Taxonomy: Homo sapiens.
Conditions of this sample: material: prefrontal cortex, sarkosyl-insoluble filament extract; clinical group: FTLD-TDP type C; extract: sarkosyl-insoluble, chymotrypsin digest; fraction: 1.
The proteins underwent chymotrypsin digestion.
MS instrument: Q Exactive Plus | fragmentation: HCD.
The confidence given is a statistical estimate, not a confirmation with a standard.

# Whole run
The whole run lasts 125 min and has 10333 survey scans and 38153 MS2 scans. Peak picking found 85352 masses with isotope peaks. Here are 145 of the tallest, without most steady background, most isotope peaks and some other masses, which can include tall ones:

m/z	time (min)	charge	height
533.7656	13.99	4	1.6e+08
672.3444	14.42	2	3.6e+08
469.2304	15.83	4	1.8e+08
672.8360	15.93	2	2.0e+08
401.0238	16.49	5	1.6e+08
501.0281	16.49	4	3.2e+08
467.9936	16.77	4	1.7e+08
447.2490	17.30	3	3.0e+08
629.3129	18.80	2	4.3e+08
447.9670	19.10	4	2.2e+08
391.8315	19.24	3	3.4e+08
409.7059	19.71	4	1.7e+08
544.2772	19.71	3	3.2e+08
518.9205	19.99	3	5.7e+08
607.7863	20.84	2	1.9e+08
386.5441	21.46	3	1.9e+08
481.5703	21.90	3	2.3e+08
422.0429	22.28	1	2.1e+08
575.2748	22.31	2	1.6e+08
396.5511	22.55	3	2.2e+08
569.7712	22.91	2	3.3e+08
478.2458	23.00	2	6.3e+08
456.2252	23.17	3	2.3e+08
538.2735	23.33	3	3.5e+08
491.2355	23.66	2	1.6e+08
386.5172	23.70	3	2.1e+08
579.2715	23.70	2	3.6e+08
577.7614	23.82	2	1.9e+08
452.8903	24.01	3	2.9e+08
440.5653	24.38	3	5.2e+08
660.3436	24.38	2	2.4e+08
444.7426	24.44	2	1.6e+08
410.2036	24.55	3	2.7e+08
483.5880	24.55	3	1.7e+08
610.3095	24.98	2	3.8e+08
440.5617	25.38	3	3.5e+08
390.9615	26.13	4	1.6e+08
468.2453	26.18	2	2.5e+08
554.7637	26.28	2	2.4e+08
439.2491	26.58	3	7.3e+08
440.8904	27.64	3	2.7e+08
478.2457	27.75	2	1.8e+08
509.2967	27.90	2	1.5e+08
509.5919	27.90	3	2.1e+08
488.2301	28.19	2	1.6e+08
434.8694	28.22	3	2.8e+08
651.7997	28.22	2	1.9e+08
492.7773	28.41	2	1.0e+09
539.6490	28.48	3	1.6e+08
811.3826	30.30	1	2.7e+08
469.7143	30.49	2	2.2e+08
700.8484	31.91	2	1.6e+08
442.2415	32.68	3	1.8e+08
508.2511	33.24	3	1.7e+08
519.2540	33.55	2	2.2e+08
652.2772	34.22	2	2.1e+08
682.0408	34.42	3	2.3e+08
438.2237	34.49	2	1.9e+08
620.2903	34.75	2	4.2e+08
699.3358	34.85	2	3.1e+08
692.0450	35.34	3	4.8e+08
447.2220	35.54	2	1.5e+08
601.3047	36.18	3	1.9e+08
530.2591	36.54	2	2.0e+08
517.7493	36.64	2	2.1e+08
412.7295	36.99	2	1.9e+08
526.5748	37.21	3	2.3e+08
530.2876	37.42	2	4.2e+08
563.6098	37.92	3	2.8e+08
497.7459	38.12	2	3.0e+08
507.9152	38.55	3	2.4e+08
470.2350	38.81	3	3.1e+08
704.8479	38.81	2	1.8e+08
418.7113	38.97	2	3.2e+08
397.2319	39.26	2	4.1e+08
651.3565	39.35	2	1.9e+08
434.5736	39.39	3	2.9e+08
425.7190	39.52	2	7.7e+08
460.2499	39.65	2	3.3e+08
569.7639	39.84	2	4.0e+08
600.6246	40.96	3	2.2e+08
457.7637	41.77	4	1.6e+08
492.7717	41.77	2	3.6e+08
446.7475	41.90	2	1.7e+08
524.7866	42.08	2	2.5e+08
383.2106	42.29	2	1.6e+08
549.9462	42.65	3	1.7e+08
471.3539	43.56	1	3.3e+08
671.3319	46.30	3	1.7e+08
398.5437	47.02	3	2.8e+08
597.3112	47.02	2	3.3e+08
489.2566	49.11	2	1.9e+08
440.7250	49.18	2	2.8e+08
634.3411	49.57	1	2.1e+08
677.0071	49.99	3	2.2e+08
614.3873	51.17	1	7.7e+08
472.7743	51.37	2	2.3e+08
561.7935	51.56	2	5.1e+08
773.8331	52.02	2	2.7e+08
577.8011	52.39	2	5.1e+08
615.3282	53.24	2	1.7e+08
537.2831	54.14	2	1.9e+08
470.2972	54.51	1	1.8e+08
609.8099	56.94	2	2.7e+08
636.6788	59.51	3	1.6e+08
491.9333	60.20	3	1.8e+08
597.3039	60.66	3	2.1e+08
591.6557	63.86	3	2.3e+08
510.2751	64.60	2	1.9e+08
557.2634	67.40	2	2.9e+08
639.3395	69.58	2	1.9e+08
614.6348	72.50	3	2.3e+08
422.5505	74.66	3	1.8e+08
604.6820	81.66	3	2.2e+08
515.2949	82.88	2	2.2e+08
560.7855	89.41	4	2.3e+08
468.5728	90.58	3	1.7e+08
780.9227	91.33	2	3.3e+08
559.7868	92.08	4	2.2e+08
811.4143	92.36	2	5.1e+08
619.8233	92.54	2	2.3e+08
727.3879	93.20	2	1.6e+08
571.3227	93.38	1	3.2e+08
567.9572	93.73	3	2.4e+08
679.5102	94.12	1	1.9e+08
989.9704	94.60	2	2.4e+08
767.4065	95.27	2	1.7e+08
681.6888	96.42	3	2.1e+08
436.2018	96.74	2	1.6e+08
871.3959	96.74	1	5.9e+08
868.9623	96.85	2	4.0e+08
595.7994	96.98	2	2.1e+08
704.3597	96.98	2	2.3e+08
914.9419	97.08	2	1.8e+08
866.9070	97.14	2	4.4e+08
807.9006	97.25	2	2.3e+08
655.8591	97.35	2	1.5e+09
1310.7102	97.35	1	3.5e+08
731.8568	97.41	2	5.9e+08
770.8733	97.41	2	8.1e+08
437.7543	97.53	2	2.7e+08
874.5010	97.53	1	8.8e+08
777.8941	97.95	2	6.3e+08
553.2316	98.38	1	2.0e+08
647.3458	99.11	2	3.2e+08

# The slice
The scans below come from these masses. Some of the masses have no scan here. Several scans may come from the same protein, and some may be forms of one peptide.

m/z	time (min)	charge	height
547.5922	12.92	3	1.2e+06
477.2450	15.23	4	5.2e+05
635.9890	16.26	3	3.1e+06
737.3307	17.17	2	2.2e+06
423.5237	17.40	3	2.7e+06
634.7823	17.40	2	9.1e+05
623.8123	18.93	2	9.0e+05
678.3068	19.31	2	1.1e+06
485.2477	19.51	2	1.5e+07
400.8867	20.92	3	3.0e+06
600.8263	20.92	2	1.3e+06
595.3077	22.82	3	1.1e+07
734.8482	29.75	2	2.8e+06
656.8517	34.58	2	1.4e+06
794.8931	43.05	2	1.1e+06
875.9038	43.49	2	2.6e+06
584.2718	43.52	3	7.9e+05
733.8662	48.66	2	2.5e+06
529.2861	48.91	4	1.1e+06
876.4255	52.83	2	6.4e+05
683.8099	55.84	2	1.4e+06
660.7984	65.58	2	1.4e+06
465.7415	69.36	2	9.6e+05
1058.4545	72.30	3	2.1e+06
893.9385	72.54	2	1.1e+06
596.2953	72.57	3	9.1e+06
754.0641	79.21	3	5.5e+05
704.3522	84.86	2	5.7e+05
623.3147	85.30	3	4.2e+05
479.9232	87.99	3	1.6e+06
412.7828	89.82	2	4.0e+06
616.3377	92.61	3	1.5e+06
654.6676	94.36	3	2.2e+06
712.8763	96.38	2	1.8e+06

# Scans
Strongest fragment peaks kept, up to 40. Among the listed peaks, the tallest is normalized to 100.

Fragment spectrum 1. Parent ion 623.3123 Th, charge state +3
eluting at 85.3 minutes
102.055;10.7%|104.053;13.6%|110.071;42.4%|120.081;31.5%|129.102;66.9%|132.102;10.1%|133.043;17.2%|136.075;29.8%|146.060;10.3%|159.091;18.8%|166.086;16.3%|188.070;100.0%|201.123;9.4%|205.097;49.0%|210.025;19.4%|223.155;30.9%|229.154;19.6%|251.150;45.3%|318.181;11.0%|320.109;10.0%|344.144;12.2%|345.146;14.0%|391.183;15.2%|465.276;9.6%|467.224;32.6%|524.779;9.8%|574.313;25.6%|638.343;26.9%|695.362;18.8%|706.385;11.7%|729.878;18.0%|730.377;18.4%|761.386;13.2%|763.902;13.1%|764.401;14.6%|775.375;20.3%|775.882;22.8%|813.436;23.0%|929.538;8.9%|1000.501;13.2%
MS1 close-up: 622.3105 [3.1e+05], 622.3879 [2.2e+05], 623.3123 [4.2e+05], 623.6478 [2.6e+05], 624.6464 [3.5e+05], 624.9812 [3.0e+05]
Assigned peaks: 205.097 is y1 +W; 318.181 is y2 +L; 251.150 is b2 +HL; 467.224 is b4 +TD; 524.779 is b9^2; 574.313 is b10^2 +V; 638.343 is b11^2 +Q; 695.362 is b12^2 +N; 775.375 is b13^2 +C(cam); 223.155 is a2; 110.071 is imm(H); 133.043 is imm(C(cam)); 159.091 is imm(W); 775.882 is b13^2+i
Proposed sequence: HLTDPSQRLVQNC(cam)LW at M+1 (confidence 0.99)
Protein: Catenin beta-1 (CTNNB1, P35222)

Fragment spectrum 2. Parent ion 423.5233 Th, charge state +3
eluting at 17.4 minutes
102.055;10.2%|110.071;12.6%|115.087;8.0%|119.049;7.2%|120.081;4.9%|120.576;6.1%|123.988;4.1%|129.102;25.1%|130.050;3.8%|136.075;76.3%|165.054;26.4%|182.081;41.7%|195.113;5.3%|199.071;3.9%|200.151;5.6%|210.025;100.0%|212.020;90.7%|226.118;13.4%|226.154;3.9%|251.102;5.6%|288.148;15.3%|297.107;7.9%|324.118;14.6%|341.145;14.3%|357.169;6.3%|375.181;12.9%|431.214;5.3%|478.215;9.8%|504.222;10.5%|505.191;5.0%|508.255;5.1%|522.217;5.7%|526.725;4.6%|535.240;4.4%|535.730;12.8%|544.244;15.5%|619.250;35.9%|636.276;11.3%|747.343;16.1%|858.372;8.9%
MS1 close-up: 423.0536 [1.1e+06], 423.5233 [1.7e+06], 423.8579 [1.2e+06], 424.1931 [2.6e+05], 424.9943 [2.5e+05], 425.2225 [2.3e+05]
Assigned peaks: 182.081 is y1 +Y; 297.107 is y2 +D; 522.217 is y4 +PQ; 288.148 is b2 +RM; 375.181 is b3 +S; 504.222 is b4 +E; 619.250 is b5 +D; 747.343 is b6 +K; 544.244 is b9^2 +PQD; 505.191 is y4-NH3; 357.169 is b3-H2O; 478.215 is b8-NH3^2; 535.240 is b9-H2O^2; 535.730 is b9-NH3^2; 226.118 is int. PQ; 226.154 is int. KP; 341.145 is int. PQD; 102.055 is imm(E); 136.075 is imm(Y)
Proposed sequence: RMSEDKPQDY (confidence 0.99)
Protein: Catenin beta-1 (CTNNB1, P35222)

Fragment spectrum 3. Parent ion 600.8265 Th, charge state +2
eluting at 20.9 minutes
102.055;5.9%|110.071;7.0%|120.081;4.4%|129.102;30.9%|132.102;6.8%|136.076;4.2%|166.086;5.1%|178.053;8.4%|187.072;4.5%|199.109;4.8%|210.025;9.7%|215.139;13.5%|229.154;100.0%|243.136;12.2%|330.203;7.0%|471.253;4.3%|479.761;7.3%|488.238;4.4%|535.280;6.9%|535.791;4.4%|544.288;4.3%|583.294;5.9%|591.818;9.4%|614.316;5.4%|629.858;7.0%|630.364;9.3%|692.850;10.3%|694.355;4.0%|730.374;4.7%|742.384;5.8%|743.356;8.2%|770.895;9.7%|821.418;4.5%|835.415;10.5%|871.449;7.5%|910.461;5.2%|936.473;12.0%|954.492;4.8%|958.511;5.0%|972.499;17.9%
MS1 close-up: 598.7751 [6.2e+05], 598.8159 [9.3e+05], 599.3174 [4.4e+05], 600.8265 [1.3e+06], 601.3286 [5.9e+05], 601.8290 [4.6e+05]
Assigned peaks: 132.102 is y1 +L; 229.154 is y2 +P; 330.203 is y3 +T; 958.511 is y8; 479.761 is y8^2; 544.288 is y9^2 +E; 243.136 is b2 +IE; 614.316 is b5 +NKE; 743.356 is b6 +E; 871.449 is b7 +K; 972.499 is b8 +T; 535.280 is b9^2 +P; 471.253 is y8-NH3^2; 954.492 is b8-H2O; 215.139 is a2; 591.818 is precursor-H2O^2; 199.109 is int. TP; 488.238 is int. EEKT; 102.055 is imm(E)
Proposed sequence: IENKEEKTPL (confidence 0.99)
Protein: 26S proteasome non-ATPase regulatory subunit 10 (PSMD10, O75832)

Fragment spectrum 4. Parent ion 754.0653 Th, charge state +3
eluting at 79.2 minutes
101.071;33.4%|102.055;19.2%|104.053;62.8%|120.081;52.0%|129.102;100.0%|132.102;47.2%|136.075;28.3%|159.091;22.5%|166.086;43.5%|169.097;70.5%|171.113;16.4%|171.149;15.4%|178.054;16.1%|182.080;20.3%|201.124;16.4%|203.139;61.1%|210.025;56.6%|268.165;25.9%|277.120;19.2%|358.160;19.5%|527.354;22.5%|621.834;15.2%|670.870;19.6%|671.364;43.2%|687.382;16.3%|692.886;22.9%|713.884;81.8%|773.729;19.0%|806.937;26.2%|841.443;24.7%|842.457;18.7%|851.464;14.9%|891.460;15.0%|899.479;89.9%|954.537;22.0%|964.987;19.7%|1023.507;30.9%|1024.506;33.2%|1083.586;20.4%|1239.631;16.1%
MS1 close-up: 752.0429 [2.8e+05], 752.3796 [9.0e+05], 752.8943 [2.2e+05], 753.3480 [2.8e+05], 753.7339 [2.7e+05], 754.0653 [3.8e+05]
Assigned peaks: 132.102 is y1 +L; 203.139 is y2 +A; 527.354 is b5; 687.382 is b6 +C(cam); 692.886 is b13^2; 806.937 is b15^2 +VE; 842.457 is b16^2 +A; 899.479 is b18^2 +GG; 101.071 is imm(Q); 102.055 is imm(E); 104.053 is imm(M)
Proposed sequence: KVLSVC(cam)SSNKPAIVEAGGMQAL at M+1 (confidence 0.90)
Protein: Catenin beta-1 (CTNNB1, P35222)

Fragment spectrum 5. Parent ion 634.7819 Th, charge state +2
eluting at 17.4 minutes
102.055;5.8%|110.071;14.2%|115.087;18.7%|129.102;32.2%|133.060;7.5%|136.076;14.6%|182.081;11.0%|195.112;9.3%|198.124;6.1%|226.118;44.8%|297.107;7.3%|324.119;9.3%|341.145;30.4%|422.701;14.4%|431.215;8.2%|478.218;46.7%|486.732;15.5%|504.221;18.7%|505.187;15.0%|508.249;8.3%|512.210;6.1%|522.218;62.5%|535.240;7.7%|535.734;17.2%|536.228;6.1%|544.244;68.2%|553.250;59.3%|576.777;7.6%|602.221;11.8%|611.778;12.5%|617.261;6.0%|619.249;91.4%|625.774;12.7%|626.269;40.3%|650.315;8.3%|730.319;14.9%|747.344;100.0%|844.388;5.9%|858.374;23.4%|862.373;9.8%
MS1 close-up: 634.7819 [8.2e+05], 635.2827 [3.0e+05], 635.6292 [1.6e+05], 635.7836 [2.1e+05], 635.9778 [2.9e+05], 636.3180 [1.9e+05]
Same neutral mass as scan 2, at another charge and at about the same time. Shared peaks include scan 2's b4, b5, b6, b9^2, y1, y2 and y4.
Assigned peaks: 182.081 is y1 +Y; 297.107 is y2 +D; 522.218 is y4 +PQ; 650.315 is y5 +K; 504.221 is b4; 619.249 is b5 +D; 747.344 is b6 +K; 844.388 is b7 +P; 422.701 is b7^2; 486.732 is b8^2 +Q; 544.244 is b9^2 +D; 505.187 is y4-NH3; 602.221 is b5-NH3; 730.319 is b6-NH3; 478.218 is b8-NH3^2; 535.240 is b9-H2O^2; 535.734 is b9-NH3^2; 625.774 is precursor-H2O^2; 626.269 is precursor-NH3^2; 198.124 is int. PQ-CO; 226.118 is int. PQ; 341.145 is int. PQD; 102.055 is imm(E); 136.076 is imm(Y)
Proposed sequence: RMSEDKPQDY (confidence 0.99)
Protein: Catenin beta-1 (CTNNB1, P35222)

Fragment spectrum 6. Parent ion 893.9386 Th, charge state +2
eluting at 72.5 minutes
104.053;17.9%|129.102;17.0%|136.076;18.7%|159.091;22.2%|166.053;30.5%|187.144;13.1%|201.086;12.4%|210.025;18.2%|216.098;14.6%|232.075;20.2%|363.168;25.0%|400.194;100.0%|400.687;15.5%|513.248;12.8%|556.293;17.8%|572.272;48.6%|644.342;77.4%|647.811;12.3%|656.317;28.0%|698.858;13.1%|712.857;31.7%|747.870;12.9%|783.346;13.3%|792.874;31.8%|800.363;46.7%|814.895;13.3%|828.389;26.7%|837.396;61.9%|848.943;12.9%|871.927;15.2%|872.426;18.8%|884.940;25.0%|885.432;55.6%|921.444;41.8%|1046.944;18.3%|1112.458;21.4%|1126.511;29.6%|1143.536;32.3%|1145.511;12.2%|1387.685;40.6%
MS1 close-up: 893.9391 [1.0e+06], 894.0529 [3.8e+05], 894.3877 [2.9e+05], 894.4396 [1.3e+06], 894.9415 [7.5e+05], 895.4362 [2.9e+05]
Assigned peaks: 363.168 is y3 +C(cam)AL; 644.342 is y6 +PAI; 1387.685 is y12; 400.194 is b4; 556.293 is b5 +R; 800.363 is b7 +ED; 1143.536 is b10 +ITE; 572.272 is b10^2; 656.317 is b12^2 +PA; 712.857 is b13^2 +I; 792.874 is b14^2 +C(cam); 828.389 is b15^2 +A; 1126.511 is b10-NH3; 884.940 is precursor-H2O^2; 885.432 is precursor-NH3^2; 232.075 is int. C(cam)A; 513.248 is int. PAIC(cam)A
Proposed sequence: RAGDREDITEPAIC(cam)AL (confidence 0.99)
Protein: Catenin beta-1 (CTNNB1, P35222)

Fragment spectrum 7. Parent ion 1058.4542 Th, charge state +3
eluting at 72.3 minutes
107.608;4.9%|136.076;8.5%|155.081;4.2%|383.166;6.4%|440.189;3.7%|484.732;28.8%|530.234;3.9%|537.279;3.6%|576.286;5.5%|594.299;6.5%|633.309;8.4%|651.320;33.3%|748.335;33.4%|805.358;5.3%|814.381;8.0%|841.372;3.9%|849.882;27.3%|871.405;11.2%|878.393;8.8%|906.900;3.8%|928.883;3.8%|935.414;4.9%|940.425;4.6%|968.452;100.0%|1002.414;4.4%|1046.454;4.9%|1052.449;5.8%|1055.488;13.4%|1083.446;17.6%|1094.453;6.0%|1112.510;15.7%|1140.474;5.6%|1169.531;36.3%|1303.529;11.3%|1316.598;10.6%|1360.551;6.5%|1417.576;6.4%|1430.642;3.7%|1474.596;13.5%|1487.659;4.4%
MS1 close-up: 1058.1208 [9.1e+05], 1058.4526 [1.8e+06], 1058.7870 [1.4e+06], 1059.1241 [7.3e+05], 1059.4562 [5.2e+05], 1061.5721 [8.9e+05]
Assigned peaks: no ion series assigned
Proposed sequence: none found

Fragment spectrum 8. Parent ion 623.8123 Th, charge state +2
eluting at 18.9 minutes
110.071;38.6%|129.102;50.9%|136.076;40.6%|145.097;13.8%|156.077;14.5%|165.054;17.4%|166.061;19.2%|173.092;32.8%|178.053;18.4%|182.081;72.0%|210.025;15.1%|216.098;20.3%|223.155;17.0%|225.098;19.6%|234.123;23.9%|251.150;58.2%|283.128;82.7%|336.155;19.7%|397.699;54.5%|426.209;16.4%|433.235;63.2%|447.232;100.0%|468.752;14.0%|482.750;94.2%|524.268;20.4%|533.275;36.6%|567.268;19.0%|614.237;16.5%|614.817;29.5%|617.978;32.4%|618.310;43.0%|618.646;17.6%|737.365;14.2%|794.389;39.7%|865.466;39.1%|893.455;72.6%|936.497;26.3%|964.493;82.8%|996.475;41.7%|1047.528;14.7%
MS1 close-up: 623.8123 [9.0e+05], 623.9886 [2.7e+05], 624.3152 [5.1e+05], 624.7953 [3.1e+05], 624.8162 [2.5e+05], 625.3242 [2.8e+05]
Assigned peaks: 182.081 is y1 +Y; 283.128 is y2 +T; 996.475 is y9; 567.268 is y10^2 +H; 251.150 is b2 +LH; 737.365 is b6; 794.389 is b7 +G; 397.699 is b7^2; 893.455 is b8 +V; 447.232 is b8^2; 964.493 is b9 +A; 482.750 is b9^2; 533.275 is b10^2 +T; 336.155 is y3-H2O; 1047.528 is b10-H2O; 524.268 is b10-H2O^2; 223.155 is a2; 865.466 is a8; 936.497 is a9; 145.097 is int. AT-CO; 173.092 is int. AT; 225.098 is int. HS; 110.071 is imm(H); 136.076 is imm(Y)
Proposed sequence: LHSRNEGVATY (confidence 0.99)
Protein: Catenin beta-1 (CTNNB1, P35222)

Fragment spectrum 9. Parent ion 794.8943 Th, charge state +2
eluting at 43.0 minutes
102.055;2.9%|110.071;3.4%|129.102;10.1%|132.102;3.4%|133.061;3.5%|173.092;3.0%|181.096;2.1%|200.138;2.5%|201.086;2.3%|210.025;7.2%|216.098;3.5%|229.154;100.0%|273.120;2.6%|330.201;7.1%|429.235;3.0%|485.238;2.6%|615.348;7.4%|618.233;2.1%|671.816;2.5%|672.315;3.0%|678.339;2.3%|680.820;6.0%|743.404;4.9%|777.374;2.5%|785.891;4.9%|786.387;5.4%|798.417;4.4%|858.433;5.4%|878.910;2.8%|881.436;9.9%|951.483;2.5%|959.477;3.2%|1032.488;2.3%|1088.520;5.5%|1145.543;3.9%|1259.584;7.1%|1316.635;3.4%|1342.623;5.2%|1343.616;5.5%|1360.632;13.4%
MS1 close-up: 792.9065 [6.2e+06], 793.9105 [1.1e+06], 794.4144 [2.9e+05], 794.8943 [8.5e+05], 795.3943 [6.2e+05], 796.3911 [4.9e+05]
Assigned peaks: 132.102 is y1 +L; 229.154 is y2 +P; 330.201 is y3 +T; 200.138 is b2 +KA; 615.348 is b6; 743.404 is b7 +Q; 858.433 is b8 +D; 959.477 is b9 +T; 1088.520 is b10 +E; 1145.543 is b11 +G; 1259.584 is b12 +N; 1360.632 is b13 +T; 680.820 is b13^2; 485.238 is b5-NH3; 1342.623 is b13-H2O; 1343.616 is b13-NH3; 671.816 is b13-H2O^2; 785.891 is precursor-H2O^2; 786.387 is precursor-NH3^2; 216.098 is int. TN; 273.120 is int. GNT; 102.055 is imm(E); 672.315 is b13-H2O^2+i
Proposed sequence: KASTNIQDTEGNTPL (confidence 0.99)
Protein: 26S proteasome non-ATPase regulatory subunit 10 (PSMD10, O75832)

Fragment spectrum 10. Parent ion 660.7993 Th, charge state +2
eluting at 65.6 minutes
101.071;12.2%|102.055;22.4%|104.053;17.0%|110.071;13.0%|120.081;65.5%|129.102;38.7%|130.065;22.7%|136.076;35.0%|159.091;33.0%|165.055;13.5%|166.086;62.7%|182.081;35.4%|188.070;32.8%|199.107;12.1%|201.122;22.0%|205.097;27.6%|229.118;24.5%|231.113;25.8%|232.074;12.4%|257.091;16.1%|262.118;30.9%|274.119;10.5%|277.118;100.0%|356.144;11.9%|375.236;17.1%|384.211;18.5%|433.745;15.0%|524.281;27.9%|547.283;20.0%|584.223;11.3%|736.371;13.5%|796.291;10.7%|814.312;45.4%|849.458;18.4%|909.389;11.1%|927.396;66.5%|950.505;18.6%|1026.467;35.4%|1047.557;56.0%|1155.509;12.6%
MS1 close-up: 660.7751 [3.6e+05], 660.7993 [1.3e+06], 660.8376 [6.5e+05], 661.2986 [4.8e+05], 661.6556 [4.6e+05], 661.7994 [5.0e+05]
Assigned peaks: 166.086 is y1 +F; 232.074 is b2 +AC(cam); 584.223 is b6; 814.312 is b8 +TE; 927.396 is b9 +I; 1026.467 is b10 +V; 1155.509 is b11 +E; 277.118 is y2-H2O; 909.389 is b9-H2O; 201.122 is int. VE-CO; 229.118 is int. VE; 102.055 is imm(E); 110.071 is imm(H); 120.081 is imm(F)
Proposed sequence: AC(cam)SAGHTEIVEF (confidence 0.95)
Protein: 26S proteasome non-ATPase regulatory subunit 10 (PSMD10, O75832)

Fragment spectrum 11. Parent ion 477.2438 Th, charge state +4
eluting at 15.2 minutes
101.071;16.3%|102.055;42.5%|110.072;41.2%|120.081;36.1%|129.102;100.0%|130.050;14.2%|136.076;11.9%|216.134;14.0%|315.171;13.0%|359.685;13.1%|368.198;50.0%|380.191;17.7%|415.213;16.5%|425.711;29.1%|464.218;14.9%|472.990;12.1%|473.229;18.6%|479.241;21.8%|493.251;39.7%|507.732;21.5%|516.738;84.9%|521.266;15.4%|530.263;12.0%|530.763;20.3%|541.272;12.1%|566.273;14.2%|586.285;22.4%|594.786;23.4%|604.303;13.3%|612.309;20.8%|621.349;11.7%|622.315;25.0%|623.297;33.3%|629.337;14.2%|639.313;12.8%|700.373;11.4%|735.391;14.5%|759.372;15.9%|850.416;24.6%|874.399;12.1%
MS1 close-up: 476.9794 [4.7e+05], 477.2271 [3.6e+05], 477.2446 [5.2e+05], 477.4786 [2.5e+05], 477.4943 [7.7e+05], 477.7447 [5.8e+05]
Assigned peaks: 493.251 is y4; 621.349 is y5 +K; 735.391 is y6 +N; 368.198 is y6^2; 850.416 is y7 +D; 425.711 is y7^2; 639.313 is y11^2; 629.337 is b6; 315.171 is b6^2; 700.373 is b7 +A; 415.213 is b8^2 +E; 479.241 is b9^2 +Q; 586.285 is b11^2 +VD; 359.685 is y6-NH3^2; 530.763 is y9-NH3^2; 594.786 is y10-H2O^2; 541.272 is b5-NH3; 612.309 is b6-NH3; 472.990 is precursor-NH3^4; 101.071 is imm(Q); 102.055 is imm(E); 120.081 is imm(F)
Proposed sequence: KRESGAAEQVDNKGRNF (confidence 0.99)
Protein: Rabankyrin-5 (ANKFY1, Q9P2R3)

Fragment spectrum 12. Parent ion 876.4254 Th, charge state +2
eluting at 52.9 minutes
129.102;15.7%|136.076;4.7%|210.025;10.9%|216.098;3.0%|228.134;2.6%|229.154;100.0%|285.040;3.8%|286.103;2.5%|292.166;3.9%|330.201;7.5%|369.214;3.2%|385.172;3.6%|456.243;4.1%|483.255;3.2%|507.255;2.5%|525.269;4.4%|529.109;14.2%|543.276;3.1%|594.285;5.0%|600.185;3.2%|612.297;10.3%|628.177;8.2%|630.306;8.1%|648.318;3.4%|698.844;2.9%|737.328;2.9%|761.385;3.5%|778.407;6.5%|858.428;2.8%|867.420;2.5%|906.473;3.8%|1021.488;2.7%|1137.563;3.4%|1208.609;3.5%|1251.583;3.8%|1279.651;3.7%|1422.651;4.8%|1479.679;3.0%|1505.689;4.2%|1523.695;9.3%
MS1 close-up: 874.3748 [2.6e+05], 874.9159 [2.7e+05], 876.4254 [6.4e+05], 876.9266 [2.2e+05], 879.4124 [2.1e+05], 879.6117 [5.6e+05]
Relative to scan 9, the neutral mass is about 163.06 Da heavier. Shared peaks include scan 9's y2 and y3. Shifted by that mass: that scan's b6 to 778.407 (b7 here), b7 to 906.473 (b8 here), b8 to 1021.488 (b9 here), b10 to 1251.583 (b11 here), b12 to 1422.651 (b13 here).
Assigned peaks: 229.154 is y2 +PL; 330.201 is y3 +T; 630.306 is y6 +EGN; 292.166 is b2 +YK; 778.407 is b7; 906.473 is b8 +Q; 1021.488 is b9 +D; 1251.583 is b11 +TE; 1422.651 is b13 +GN; 1523.695 is b14 +T; 483.255 is y5-H2O; 612.297 is y6-H2O; 761.385 is b7-NH3; 1505.689 is b14-H2O; 867.420 is precursor-H2O^2; 216.098 is int. TN; 228.134 is int. NI; 136.076 is imm(Y)
Proposed sequence: YKASTNIQDTEGNTPL (confidence 0.99)
Protein: 26S proteasome non-ATPase regulatory subunit 10 (PSMD10, O75832)

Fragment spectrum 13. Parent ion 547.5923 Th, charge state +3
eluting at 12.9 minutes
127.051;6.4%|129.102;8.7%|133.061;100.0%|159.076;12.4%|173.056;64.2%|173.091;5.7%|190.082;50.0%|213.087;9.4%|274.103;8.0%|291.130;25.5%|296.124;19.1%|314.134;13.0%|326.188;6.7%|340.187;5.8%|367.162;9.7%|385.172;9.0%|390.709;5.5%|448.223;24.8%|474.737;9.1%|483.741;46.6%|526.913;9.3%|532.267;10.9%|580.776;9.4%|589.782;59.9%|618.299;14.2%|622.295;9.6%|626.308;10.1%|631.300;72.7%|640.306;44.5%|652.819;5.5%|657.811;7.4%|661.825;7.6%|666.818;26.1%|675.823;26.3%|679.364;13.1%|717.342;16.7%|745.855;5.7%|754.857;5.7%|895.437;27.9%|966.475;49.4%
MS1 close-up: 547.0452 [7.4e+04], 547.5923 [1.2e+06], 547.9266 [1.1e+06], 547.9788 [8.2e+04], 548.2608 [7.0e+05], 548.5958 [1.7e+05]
Assigned peaks: 133.061 is y1 +N; 190.082 is y2 +G; 291.130 is y3 +T; 679.364 is b6; 340.187 is b6^2; 390.709 is b7^2 +T; 895.437 is b8 +D; 448.223 is b8^2; 966.475 is b9 +A; 483.741 is b9^2; 532.267 is b10^2 +P; 589.782 is b11^2 +D; 640.306 is b12^2 +T; 675.823 is b13^2 +A; 754.857 is b15^2 +TG; 173.056 is y2-NH3; 274.103 is y3-NH3; 474.737 is b9-H2O^2; 580.776 is b11-H2O^2; 631.300 is b12-H2O^2; 666.818 is b13-H2O^2; 717.342 is b14-H2O^2; 745.855 is b15-H2O^2; 159.076 is int. TG; 173.091 is int. TA; 213.087 is int. PD; 296.124 is int. PDT-H2O; 314.134 is int. PDT; 385.172 is int. TDAP
Proposed sequence: IQRGSHTDAPDTATGN (confidence 0.99)
Protein: Rabankyrin-5 (ANKFY1, Q9P2R3)

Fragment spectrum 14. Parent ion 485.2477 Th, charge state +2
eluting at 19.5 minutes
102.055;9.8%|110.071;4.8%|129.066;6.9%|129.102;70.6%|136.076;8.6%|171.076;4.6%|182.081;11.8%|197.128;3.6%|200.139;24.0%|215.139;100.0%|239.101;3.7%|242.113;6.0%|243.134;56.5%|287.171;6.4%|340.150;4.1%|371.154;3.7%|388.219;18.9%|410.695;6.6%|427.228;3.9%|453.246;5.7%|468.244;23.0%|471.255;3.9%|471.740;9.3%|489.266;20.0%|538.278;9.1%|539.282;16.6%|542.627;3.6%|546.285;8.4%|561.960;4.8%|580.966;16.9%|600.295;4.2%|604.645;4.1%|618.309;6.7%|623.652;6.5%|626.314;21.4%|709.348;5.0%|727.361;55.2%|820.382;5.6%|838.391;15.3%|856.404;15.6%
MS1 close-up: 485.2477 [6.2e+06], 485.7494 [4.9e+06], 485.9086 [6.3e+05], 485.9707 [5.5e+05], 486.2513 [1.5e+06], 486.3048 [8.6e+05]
Assigned peaks: 182.081 is y1 +Y; 239.101 is y2 +G; 340.150 is y3 +T; 468.244 is y4 +K; 539.282 is y5 +A; 626.314 is y6 +S; 727.361 is y7 +T; 856.404 is y8 +E; 243.134 is b2 +IE; 709.348 is y7-H2O; 838.391 is y8-H2O; 215.139 is a2; 200.139 is int. AK; 287.171 is int. SAK; 388.219 is int. TSAK; 102.055 is imm(E); 136.076 is imm(Y)
Proposed sequence: IETSAKTGY (confidence 0.99)
Protein: Ras-related protein Rab-6B (RAB6B, Q9NRW1) (or a close relative)

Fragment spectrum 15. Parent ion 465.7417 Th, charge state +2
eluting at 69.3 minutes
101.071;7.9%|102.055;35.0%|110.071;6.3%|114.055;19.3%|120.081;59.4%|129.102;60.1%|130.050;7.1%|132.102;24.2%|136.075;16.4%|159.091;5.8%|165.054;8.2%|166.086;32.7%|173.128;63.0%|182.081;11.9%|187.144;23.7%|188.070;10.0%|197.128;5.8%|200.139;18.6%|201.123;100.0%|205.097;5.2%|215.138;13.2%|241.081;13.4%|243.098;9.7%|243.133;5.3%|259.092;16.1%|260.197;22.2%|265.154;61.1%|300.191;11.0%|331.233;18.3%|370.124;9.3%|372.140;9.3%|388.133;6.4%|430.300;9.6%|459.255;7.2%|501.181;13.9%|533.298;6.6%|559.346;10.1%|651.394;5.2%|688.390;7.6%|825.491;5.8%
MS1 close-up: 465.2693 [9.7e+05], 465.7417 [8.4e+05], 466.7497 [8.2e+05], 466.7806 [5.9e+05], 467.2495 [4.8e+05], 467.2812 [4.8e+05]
Assigned peaks: 132.102 is y1 +L; 260.197 is y2 +K; 331.233 is y3 +A; 430.300 is y4 +V; 559.346 is y5 +E; 688.390 is y6 +E; 114.055 is b1 +(ac)-A; 243.098 is b2 +E; 372.140 is b3 +E; 501.181 is b4 +E; 102.055 is imm(E)
Proposed sequence: (ac)-AEEEVAKL (confidence 0.99)
Protein: Rabankyrin-5 (ANKFY1, Q9P2R3)

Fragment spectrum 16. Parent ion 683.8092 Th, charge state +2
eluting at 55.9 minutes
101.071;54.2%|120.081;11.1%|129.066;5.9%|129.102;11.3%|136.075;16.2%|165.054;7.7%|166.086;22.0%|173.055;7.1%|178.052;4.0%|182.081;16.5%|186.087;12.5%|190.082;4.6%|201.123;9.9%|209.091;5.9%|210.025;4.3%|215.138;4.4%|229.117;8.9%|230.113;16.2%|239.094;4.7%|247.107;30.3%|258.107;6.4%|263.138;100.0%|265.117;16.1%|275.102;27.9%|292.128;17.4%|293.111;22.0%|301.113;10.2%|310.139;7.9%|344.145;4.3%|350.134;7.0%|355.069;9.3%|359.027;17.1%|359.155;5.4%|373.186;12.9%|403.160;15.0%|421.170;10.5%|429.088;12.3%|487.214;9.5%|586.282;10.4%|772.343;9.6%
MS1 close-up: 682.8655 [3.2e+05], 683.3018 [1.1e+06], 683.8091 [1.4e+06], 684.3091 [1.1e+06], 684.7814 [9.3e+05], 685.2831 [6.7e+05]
Assigned peaks: 182.081 is y1 +Y; 310.139 is y2 +Q; 230.113 is b2 +TQ; 359.155 is b3 +E; 487.214 is b4 +Q; 586.282 is b5 +V; 772.343 is b7 +AD; 292.128 is y2-H2O; 293.111 is y2-NH3; 350.134 is y3-NH3; 301.113 is int. DGQ; 344.145 is int. DID; 101.071 is imm(Q); 136.075 is imm(Y)
Proposed sequence: TQEQVADIDGQY (confidence 0.99)
Protein: Catenin beta-1 (CTNNB1, P35222)

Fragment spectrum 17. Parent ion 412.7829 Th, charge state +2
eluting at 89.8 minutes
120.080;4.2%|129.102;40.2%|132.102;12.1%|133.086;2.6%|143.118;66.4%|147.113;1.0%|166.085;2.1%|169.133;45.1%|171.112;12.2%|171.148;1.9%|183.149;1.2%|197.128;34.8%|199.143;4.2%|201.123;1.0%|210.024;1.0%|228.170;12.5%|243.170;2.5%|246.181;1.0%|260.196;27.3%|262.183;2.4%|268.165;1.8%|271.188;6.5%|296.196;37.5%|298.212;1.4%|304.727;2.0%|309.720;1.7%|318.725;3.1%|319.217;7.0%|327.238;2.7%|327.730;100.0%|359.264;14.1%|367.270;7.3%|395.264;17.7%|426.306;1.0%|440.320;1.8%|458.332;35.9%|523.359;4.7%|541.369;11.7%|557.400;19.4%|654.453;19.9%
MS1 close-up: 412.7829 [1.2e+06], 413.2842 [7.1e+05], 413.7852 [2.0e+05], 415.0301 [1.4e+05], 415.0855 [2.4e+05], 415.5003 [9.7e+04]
Assigned peaks: 132.102 is y1 +L; 260.196 is y2 +K; 359.264 is y3 +V; 458.332 is y4 +V; 557.400 is y5 +V; 654.453 is y6 +P; 327.730 is y6^2; 171.112 is b2 +GL; 268.165 is b3 +P; 243.170 is y2-NH3; 440.320 is y4-H2O; 319.217 is y6-NH3^2; 143.118 is a2; 169.133 is int. PV-CO; 171.148 is int. VV-CO; 197.128 is int. PV; 199.143 is int. VV; 228.170 is int. VK; 296.196 is int. PVV; 298.212 is int. VVV; 327.238 is int. VVK; 395.264 is int. PVVV; 426.306 is int. VVVK; 523.359 is int. PVVVK
Proposed sequence: GLPVVVKL (confidence 0.99)
Protein: Catenin beta-1 (CTNNB1, P35222)

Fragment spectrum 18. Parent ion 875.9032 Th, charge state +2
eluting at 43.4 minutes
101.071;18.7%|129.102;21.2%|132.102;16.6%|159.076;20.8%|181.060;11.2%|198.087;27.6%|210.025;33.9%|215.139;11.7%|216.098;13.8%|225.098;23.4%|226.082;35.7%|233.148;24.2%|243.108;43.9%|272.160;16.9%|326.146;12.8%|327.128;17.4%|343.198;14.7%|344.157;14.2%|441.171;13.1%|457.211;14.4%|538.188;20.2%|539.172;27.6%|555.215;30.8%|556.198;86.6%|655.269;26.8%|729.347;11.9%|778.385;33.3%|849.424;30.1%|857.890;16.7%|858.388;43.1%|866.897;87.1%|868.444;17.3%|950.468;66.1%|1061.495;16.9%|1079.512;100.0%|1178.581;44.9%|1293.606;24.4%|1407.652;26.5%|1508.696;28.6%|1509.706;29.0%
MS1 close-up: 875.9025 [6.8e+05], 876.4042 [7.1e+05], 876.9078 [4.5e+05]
Assigned peaks: 132.102 is y1 +L; 233.148 is y2 +T; 778.385 is y7; 849.424 is y8 +A; 950.468 is y9 +T; 1079.512 is y10 +E; 1178.581 is y11 +V; 1293.606 is y12 +D; 1407.652 is y13 +N; 1508.696 is y14 +T; 243.108 is b2 +QN; 344.157 is b3 +T; 215.139 is y2-H2O; 272.160 is y3-H2O; 343.198 is y4-H2O; 1061.495 is y10-H2O; 225.098 is b2-H2O; 226.082 is b2-NH3; 326.146 is b3-H2O; 327.128 is b3-NH3; 441.171 is b4-NH3; 555.215 is b5-H2O; 556.198 is b5-NH3; 655.269 is b6-NH3; 101.071 is a1; 866.897 is precursor-H2O^2; 159.076 is int. GT; 198.087 is int. NT-H2O; 216.098 is int. NT; 1509.706 is y14+i
Proposed sequence: QNTNDVETARC(cam)TAGTL (confidence 0.99)
Protein: Catenin beta-1 (CTNNB1, P35222)

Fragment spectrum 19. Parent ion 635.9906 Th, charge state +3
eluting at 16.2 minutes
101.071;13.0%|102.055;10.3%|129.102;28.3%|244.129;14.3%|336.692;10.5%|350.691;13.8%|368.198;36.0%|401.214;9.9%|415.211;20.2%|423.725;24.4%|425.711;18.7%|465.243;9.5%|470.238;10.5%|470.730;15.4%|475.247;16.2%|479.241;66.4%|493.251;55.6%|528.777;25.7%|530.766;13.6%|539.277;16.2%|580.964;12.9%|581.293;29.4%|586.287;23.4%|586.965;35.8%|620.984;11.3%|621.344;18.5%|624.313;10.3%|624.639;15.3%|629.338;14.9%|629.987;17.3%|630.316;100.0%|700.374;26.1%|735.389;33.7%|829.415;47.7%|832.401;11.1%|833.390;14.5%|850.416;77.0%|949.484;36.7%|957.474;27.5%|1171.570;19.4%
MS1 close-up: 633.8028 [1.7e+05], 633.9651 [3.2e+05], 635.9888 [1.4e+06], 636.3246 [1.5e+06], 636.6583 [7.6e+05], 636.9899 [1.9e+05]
Same neutral mass as scan 11, at another charge. Shared peaks include scan 11's b9^2, b11^2, y4, y5, y6, y6^2, y7 and y7^2.
Assigned peaks: 493.251 is y4; 621.344 is y5 +K; 735.389 is y6 +N; 368.198 is y6^2; 850.416 is y7 +D; 425.711 is y7^2; 949.484 is y8 +V; 475.247 is y8^2; 539.277 is y9^2 +Q; 629.338 is b6; 700.374 is b7 +A; 350.691 is b7^2; 829.415 is b8 +E; 415.211 is b8^2; 957.474 is b9 +Q; 479.241 is b9^2; 528.777 is b10^2 +V; 1171.570 is b11 +D; 586.287 is b11^2; 832.401 is y7-H2O; 833.390 is y7-NH3; 530.766 is y9-NH3^2; 470.238 is b9-H2O^2; 470.730 is b9-NH3^2; 629.987 is precursor-H2O^3; 630.316 is precursor-NH3^3; 101.071 is imm(Q); 102.055 is imm(E)
Proposed sequence: KRESGAAEQVDNKGRNF (confidence 0.99)
Protein: Rabankyrin-5 (ANKFY1, Q9P2R3)

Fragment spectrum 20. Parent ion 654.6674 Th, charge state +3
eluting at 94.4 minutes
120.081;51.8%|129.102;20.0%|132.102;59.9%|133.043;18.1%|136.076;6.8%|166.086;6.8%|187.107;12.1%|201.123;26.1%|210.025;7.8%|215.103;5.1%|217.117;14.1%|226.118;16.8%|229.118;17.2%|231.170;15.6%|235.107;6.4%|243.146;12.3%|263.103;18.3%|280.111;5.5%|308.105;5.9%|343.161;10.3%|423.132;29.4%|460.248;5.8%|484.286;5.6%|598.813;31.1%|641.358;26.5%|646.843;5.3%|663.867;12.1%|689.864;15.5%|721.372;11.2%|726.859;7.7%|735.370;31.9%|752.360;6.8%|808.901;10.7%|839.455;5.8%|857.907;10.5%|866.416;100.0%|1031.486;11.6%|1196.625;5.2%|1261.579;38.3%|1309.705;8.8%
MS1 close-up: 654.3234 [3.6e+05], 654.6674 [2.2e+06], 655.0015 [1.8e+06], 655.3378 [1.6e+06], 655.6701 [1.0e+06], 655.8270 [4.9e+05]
Assigned peaks: 132.102 is y1 +L; 231.170 is y2 +V; 229.118 is b2 +DL; 343.161 is b3 +N; 1196.625 is b10; 598.813 is b10^2; 1309.705 is b11 +I; 735.370 is b12^2 +C(cam); 808.901 is b13^2 +F; 866.416 is b14^2 +D; 646.843 is b11-NH3^2; 726.859 is b12-NH3^2; 857.907 is b14-NH3^2; 201.123 is a2; 187.107 is int. DV-CO; 215.103 is int. DV; 235.107 is int. FD-CO; 243.146 is int. NK; 263.103 is int. FD; 280.111 is int. C(cam)F-CO; 308.105 is int. C(cam)F; 423.132 is int. C(cam)FD; 120.081 is imm(F); 133.043 is imm(C(cam))
Proposed sequence: DLNKPVRVC(cam)NIC(cam)FDVL (confidence 0.99)
Protein: Rabankyrin-5 (ANKFY1, Q9P2R3)

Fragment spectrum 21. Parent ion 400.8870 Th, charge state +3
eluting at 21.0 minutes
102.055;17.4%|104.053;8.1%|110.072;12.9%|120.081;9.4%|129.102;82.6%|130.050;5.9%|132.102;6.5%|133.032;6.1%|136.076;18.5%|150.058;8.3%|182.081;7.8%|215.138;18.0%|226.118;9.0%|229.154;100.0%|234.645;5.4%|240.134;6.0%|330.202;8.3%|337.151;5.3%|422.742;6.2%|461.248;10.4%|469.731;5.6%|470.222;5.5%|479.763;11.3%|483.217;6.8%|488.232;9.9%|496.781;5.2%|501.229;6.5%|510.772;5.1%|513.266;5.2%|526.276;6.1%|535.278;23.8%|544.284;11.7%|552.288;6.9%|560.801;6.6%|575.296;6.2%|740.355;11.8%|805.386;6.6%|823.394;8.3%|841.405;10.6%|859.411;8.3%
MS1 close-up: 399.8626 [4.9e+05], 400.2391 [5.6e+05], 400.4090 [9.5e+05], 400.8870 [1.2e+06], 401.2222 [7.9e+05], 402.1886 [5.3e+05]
Same neutral mass as scan 3, in a different charge state and at about the same time. Recurring here: scan 3's b9^2, y1, y2, y3, y8^2 and y9^2.
Assigned peaks: 132.102 is y1 +L; 229.154 is y2 +P; 330.202 is y3 +T; 422.742 is y7^2; 479.763 is y8^2 +N; 544.284 is y9^2 +E; 535.278 is b9^2; 526.276 is b9-H2O^2; 215.138 is a2; 488.232 is int. EEKT; 501.229 is int. ENKE; 102.055 is imm(E)
Proposed sequence: IENKEEKTPL (confidence 0.99)
Protein: 26S proteasome non-ATPase regulatory subunit 10 (PSMD10, O75832)

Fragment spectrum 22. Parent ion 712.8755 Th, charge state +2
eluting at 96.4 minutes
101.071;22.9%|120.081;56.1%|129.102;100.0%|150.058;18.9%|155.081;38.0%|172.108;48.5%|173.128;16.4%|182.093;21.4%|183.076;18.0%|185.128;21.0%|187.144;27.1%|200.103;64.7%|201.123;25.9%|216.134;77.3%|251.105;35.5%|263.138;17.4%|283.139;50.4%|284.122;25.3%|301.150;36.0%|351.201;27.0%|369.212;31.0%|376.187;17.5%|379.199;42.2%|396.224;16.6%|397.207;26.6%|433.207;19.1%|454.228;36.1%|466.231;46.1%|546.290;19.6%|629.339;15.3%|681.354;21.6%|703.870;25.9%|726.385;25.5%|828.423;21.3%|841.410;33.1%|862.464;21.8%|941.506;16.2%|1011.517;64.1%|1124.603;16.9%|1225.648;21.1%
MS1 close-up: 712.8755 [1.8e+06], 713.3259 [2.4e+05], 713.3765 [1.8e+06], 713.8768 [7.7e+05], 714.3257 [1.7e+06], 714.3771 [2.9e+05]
Assigned peaks: 150.058 is y1 +M; 251.105 is y2 +T; 379.199 is y3 +K; 466.231 is y4 +S; 726.385 is y6 +FL; 841.410 is y7 +D; 1011.517 is y9 +GI; 1124.603 is y10 +I; 1225.648 is y11 +T; 200.103 is b2 +QA; 301.150 is b3 +T; 182.093 is b2-H2O; 183.076 is b2-NH3; 283.139 is b3-H2O; 284.122 is b3-NH3; 396.224 is b4-H2O; 397.207 is b4-NH3; 454.228 is b5-NH3; 681.354 is b7-H2O; 828.423 is b8-H2O; 941.506 is b9-H2O; 629.339 is b12-H2O^2; 101.071 is a1; 172.108 is a2; 703.870 is precursor-H2O^2; 173.128 is int. LS-CO; 201.123 is int. LS; 216.134 is int. SK; 376.187 is int. IDF; 433.207 is int. GIDF; 120.081 is imm(F)
Proposed sequence: QATIGIDFLSKTM (confidence 0.99)
Protein: Ras-related protein Rab-6B (RAB6B, Q9NRW1) (or a close relative)

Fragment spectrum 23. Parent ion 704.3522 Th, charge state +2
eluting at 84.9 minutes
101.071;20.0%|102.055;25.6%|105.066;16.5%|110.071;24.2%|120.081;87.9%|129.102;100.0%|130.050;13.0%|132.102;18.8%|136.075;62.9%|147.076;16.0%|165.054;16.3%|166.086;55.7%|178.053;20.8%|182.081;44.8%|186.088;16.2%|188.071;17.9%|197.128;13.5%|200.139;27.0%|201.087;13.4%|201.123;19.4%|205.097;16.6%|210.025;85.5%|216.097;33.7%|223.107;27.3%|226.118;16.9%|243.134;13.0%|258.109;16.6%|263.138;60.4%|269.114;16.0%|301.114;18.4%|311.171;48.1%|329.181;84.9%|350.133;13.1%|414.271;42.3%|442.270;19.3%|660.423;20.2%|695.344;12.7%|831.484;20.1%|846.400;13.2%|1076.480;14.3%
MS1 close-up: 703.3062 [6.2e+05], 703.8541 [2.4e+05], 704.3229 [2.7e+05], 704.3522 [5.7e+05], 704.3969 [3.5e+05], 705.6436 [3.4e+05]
Assigned peaks: 166.086 is y1 +F; 660.423 is y5; 831.484 is y7 +GN; 130.050 is b1 +(ac)-S; 201.087 is b2 +A; 258.109 is b3 +G; 102.055 is a1; 695.344 is precursor-H2O^2; 186.088 is int. AGG; 301.114 is int. AGGD; 120.081 is imm(F)
Proposed sequence: (ac)-SAGGDFGNPLRKF (confidence 0.99)
Protein: Ras-related protein Rab-6B (RAB6B, Q9NRW1) (or a close relative)

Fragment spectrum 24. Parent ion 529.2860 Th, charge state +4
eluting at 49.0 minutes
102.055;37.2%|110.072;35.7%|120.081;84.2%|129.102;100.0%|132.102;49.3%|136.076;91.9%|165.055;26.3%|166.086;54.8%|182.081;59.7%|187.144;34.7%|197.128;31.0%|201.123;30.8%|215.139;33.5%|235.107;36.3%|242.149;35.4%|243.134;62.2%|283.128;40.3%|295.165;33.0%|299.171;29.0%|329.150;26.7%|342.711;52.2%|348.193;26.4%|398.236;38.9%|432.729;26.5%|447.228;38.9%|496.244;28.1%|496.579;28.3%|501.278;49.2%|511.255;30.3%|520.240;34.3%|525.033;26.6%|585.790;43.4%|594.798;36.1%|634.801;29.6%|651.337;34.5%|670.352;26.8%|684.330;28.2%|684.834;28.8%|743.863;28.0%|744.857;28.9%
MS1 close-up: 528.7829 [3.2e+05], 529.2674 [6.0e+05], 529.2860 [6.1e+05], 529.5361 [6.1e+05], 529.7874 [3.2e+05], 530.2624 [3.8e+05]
Assigned peaks: 132.102 is y1 +L; 594.798 is y10^2; 651.337 is y11^2 +I; 243.134 is y2-H2O; 585.790 is y10-H2O^2; 348.193 is b6-NH3^2; 525.033 is precursor-NH3^4; 102.055 is imm(E)
Proposed sequence: ADKRQITIEEGEQRAKEL (confidence 0.60)
Protein: Ras-related protein Rab-6B (RAB6B, Q9NRW1), if the peptide is right

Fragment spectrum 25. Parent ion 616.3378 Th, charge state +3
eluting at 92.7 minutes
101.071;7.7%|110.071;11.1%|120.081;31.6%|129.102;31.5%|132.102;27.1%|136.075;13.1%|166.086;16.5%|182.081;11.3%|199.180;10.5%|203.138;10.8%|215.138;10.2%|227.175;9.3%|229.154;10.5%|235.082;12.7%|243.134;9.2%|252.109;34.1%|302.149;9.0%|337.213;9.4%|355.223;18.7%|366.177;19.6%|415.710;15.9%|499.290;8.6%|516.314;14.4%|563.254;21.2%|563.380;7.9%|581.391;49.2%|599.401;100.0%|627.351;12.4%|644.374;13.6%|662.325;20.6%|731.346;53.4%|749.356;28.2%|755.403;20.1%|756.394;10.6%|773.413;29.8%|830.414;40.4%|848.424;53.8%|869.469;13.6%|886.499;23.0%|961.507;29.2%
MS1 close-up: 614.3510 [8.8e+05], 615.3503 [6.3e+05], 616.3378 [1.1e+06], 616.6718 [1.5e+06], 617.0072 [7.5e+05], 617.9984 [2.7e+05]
Assigned peaks: 132.102 is y1 +L; 203.138 is y2 +A; 516.314 is y5 +KAN; 644.374 is y6 +Q; 773.413 is y7 +E; 886.499 is y8 +L; 252.109 is b2 +NH; 563.254 is b5 +PDV; 662.325 is b6 +V; 749.356 is b7 +S; 848.424 is b8 +V; 961.507 is b9 +I; 499.290 is y5-NH3; 627.351 is y6-NH3; 755.403 is y7-H2O; 756.394 is y7-NH3; 869.469 is y8-NH3; 235.082 is b2-NH3; 731.346 is b7-H2O; 366.177 is b7-H2O^2; 830.414 is b8-H2O; 415.710 is b8-H2O^2; 199.180 is int. IL-CO; 215.138 is int. LE-CO; 227.175 is int. IL; 243.134 is int. LE; 101.071 is imm(Q); 110.071 is imm(H)
Proposed sequence: NHPDVVSVILEQKANAL (confidence 0.99)
Protein: Rabankyrin-5 (ANKFY1, Q9P2R3)

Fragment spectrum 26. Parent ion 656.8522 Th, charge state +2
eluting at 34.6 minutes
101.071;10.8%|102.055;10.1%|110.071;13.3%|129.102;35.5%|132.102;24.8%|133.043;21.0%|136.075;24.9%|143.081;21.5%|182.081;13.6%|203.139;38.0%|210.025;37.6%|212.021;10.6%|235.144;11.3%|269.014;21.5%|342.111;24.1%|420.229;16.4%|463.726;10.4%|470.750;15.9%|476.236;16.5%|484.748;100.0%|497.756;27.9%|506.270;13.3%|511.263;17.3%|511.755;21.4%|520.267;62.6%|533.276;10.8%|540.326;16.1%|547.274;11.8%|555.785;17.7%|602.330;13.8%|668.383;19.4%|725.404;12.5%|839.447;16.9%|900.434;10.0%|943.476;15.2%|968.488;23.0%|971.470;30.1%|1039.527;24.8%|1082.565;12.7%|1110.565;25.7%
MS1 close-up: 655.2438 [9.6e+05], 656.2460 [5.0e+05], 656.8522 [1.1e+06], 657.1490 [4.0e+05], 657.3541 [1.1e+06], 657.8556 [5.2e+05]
Assigned peaks: 132.102 is y1 +L; 203.139 is y2 +A; 540.326 is b5; 668.383 is b7 +GA; 725.404 is b8 +G; 839.447 is b9 +N; 420.229 is b9^2; 968.488 is b10 +E; 484.748 is b10^2; 1039.527 is b11 +A; 520.267 is b11^2; 1110.565 is b12 +A; 555.785 is b12^2; 476.236 is b10-NH3^2; 511.263 is b11-H2O^2; 511.755 is b11-NH3^2; 547.274 is b12-NH3^2; 1082.565 is a12; 143.081 is int. AA; 101.071 is imm(Q); 102.055 is imm(E)
Proposed sequence: LQRAAGAGNEAAAL (confidence 0.99)
Protein: Rabankyrin-5 (ANKFY1, Q9P2R3)

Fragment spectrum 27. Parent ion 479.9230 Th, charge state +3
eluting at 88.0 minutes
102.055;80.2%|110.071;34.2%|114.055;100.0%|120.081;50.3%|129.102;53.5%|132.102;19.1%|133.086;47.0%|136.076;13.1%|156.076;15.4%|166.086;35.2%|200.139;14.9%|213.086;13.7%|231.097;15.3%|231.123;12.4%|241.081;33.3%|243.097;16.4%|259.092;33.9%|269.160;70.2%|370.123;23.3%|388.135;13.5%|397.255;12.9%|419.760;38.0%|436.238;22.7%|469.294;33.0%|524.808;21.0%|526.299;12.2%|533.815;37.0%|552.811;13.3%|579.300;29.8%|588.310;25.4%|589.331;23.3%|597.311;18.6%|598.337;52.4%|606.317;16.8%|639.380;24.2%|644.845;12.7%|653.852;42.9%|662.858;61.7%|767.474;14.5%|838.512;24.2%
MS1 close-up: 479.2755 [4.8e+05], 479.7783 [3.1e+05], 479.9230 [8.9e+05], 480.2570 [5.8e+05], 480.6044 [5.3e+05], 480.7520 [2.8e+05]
Compared with scan 15, this peptide measures about 507.28 Da heavier. Shared peaks include scan 15's b1, b2 and y1. Shifted by that mass: scan 15's y2 to 767.474 (y6 here), y3 to 838.512 (y7 here).
Assigned peaks: 132.102 is y1 +L; 269.160 is y2 +H; 397.255 is y3 +K; 526.299 is y4 +E; 639.380 is y5 +L; 767.474 is y6 +K; 838.512 is y7 +A; 419.760 is y7^2; 469.294 is y8^2 +V; 533.815 is y9^2 +E; 598.337 is y10^2 +E; 662.858 is y11^2 +E; 114.055 is b1 +(ac)-A; 243.097 is b2 +E; 524.808 is y9-H2O^2; 589.331 is y10-H2O^2; 653.852 is y11-H2O^2; 200.139 is int. AK; 231.097 is int. EE-CO; 241.081 is int. EE-H2O; 259.092 is int. EE; 370.123 is int. EEE-H2O; 388.135 is int. EEE; 102.055 is imm(E); 110.071 is imm(H)
Proposed sequence: (ac)-AEEEVAKLEKHL (confidence 0.99)
Protein: Rabankyrin-5 (ANKFY1, Q9P2R3)

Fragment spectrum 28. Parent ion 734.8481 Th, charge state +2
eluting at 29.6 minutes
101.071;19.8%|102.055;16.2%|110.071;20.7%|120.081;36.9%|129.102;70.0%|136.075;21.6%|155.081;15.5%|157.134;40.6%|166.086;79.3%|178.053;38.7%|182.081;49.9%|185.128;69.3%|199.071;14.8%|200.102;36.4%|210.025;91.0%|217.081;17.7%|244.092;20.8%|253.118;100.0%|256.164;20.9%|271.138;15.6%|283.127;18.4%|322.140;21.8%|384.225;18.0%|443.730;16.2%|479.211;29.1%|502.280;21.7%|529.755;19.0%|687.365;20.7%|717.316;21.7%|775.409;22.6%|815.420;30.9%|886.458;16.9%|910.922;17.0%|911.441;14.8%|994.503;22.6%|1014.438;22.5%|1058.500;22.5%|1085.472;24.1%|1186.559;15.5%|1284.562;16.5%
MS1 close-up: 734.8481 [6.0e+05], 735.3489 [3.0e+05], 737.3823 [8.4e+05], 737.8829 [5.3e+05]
Assigned peaks: 166.086 is y1 +F; 253.118 is y2 +S; 1014.438 is y9; 1085.472 is y10 +A; 1284.562 is y12 +AQ; 185.128 is b2 +LA; 256.164 is b3 +A; 384.225 is b4 +Q; 157.134 is a2; 271.138 is int. AAQ; 101.071 is imm(Q); 102.055 is imm(E); 120.081 is imm(F)
Proposed sequence: LAAQANKESSSESF (confidence 0.90)
Protein: Rabankyrin-5 (ANKFY1, Q9P2R3)
Another precursor seems to contribute: RM(ox)VVGGAQAGDAGTY (2+, m/z 734.84): 182.081 is y1; 283.127 is y2; 502.280 is b4; 815.420 is b8; 886.458 is b9; 1058.500 is b11; 1186.559 is b13

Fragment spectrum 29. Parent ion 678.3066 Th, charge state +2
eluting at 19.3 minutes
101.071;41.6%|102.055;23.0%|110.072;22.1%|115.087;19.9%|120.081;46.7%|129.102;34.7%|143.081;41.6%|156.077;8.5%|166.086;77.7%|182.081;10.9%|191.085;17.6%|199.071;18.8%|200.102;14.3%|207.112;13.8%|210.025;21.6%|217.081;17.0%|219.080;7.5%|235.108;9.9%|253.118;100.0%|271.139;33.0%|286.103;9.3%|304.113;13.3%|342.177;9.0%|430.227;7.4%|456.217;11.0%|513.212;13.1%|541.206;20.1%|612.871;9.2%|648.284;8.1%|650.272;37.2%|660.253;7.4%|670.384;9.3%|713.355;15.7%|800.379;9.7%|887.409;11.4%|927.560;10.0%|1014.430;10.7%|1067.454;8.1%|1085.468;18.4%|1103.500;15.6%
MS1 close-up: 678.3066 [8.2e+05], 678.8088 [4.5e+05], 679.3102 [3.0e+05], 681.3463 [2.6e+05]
Relative to scan 28, this peptide measures about 113.08 Da lighter. Shared peaks include scan 28's y1, y2, y9 and y10. Shifted by that mass: that scan's b3 to 143.081 (b2 here), b4 to 271.139 (b3 here).
Assigned peaks: 166.086 is y1 +F; 253.118 is y2 +S; 1014.430 is y9; 1085.468 is y10 +A; 143.081 is b2 +AA; 271.139 is b3 +Q; 342.177 is b4 +A; 456.217 is b5 +N; 713.355 is b7 +KE; 800.379 is b8 +S; 887.409 is b9 +S; 1103.500 is b11 +SE; 235.108 is y2-H2O; 1067.454 is y10-H2O; 115.087 is a2; 199.071 is int. ES-H2O; 200.102 is int. AQ; 217.081 is int. ES; 286.103 is int. ESS-H2O; 304.113 is int. ESS; 101.071 is imm(Q); 102.055 is imm(E); 120.081 is imm(F)
Proposed sequence: AAQANKESSSESF (confidence 0.99)
Protein: Rabankyrin-5 (ANKFY1, Q9P2R3)

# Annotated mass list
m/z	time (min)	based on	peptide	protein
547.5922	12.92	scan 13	IQRGSHTDAPDTATGN	ANKFY1
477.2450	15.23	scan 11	KRESGAAEQVDNKGRNF	ANKFY1
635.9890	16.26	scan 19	KRESGAAEQVDNKGRNF	ANKFY1
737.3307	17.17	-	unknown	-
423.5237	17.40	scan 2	RMSEDKPQDY	CTNNB1
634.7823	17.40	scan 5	RMSEDKPQDY	CTNNB1
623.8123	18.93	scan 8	LHSRNEGVATY	CTNNB1
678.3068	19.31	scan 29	AAQANKESSSESF	ANKFY1
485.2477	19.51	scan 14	IETSAKTGY	RAB6B (or a close relative)
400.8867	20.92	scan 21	IENKEEKTPL	PSMD10
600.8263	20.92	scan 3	IENKEEKTPL	PSMD10
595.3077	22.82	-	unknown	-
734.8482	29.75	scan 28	LAAQANKESSSESF	ANKFY1
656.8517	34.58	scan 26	LQRAAGAGNEAAAL	ANKFY1
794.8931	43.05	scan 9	KASTNIQDTEGNTPL	PSMD10
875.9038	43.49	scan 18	QNTNDVETARC(cam)TAGTL	CTNNB1
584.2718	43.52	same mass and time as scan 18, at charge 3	QNTNDVETARC(cam)TAGTL	CTNNB1
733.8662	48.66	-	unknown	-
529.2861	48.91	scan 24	ADKRQITIEEGEQRAKEL (uncertain)	RAB6B, if the peptide is right
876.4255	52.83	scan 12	YKASTNIQDTEGNTPL	PSMD10
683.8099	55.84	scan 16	TQEQVADIDGQY	CTNNB1
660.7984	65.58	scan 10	AC(cam)SAGHTEIVEF	PSMD10
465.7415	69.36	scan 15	(ac)-AEEEVAKL	ANKFY1
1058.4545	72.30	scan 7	unknown	-
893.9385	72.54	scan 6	RAGDREDITEPAIC(cam)AL	CTNNB1
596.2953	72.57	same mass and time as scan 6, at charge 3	RAGDREDITEPAIC(cam)AL	CTNNB1
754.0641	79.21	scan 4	KVLSVC(cam)SSNKPAIVEAGGMQAL at M+1	CTNNB1
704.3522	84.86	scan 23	(ac)-SAGGDFGNPLRKF	RAB6B (or a close relative)
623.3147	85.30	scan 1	HLTDPSQRLVQNC(cam)LW at M+1	CTNNB1
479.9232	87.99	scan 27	(ac)-AEEEVAKLEKHL	ANKFY1
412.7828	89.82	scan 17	GLPVVVKL	CTNNB1
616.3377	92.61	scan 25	NHPDVVSVILEQKANAL	ANKFY1
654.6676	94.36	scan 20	DLNKPVRVC(cam)NIC(cam)FDVL	ANKFY1
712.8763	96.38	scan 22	QATIGIDFLSKTM	RAB6B (or a close relative)

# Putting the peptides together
- Scans 1, 2, 4, 5, 6, 8, 16, 17 and 18: 8 peptides of Catenin beta-1 (CTNNB1, P35222). These scans cover residues 75-86, 203-218, 345-366, 369-383, 453-468, 490-497, 644-654 and 661-670 of its 781 residues.
- Scans 3, 9, 10, 12 and 21: 4 peptides of 26S proteasome non-ATPase regulatory subunit 10 (PSMD10, O75832). These scans cover residues 47-58, 161-176 and 200-209 of its 226 residues.
- Scans 11, 13, 15, 19, 20, 25, 26, 27, 28 and 29: 9 peptides of Rabankyrin-5 (ANKFY1, Q9P2R3). These scans cover residues 2-13, 37-50, 444-459, 462-475, 554-570, 858-874 and 1148-1163 of its 1169 residues.
- Scans 14, 22 and 23: 3 peptides of Ras-related protein Rab-6B (RAB6B, Q9NRW1). These scans cover residues 2-14, 43-55 and 153-161 of its 208 residues. Each could also come from a close relative. Scan 24 may belong here too.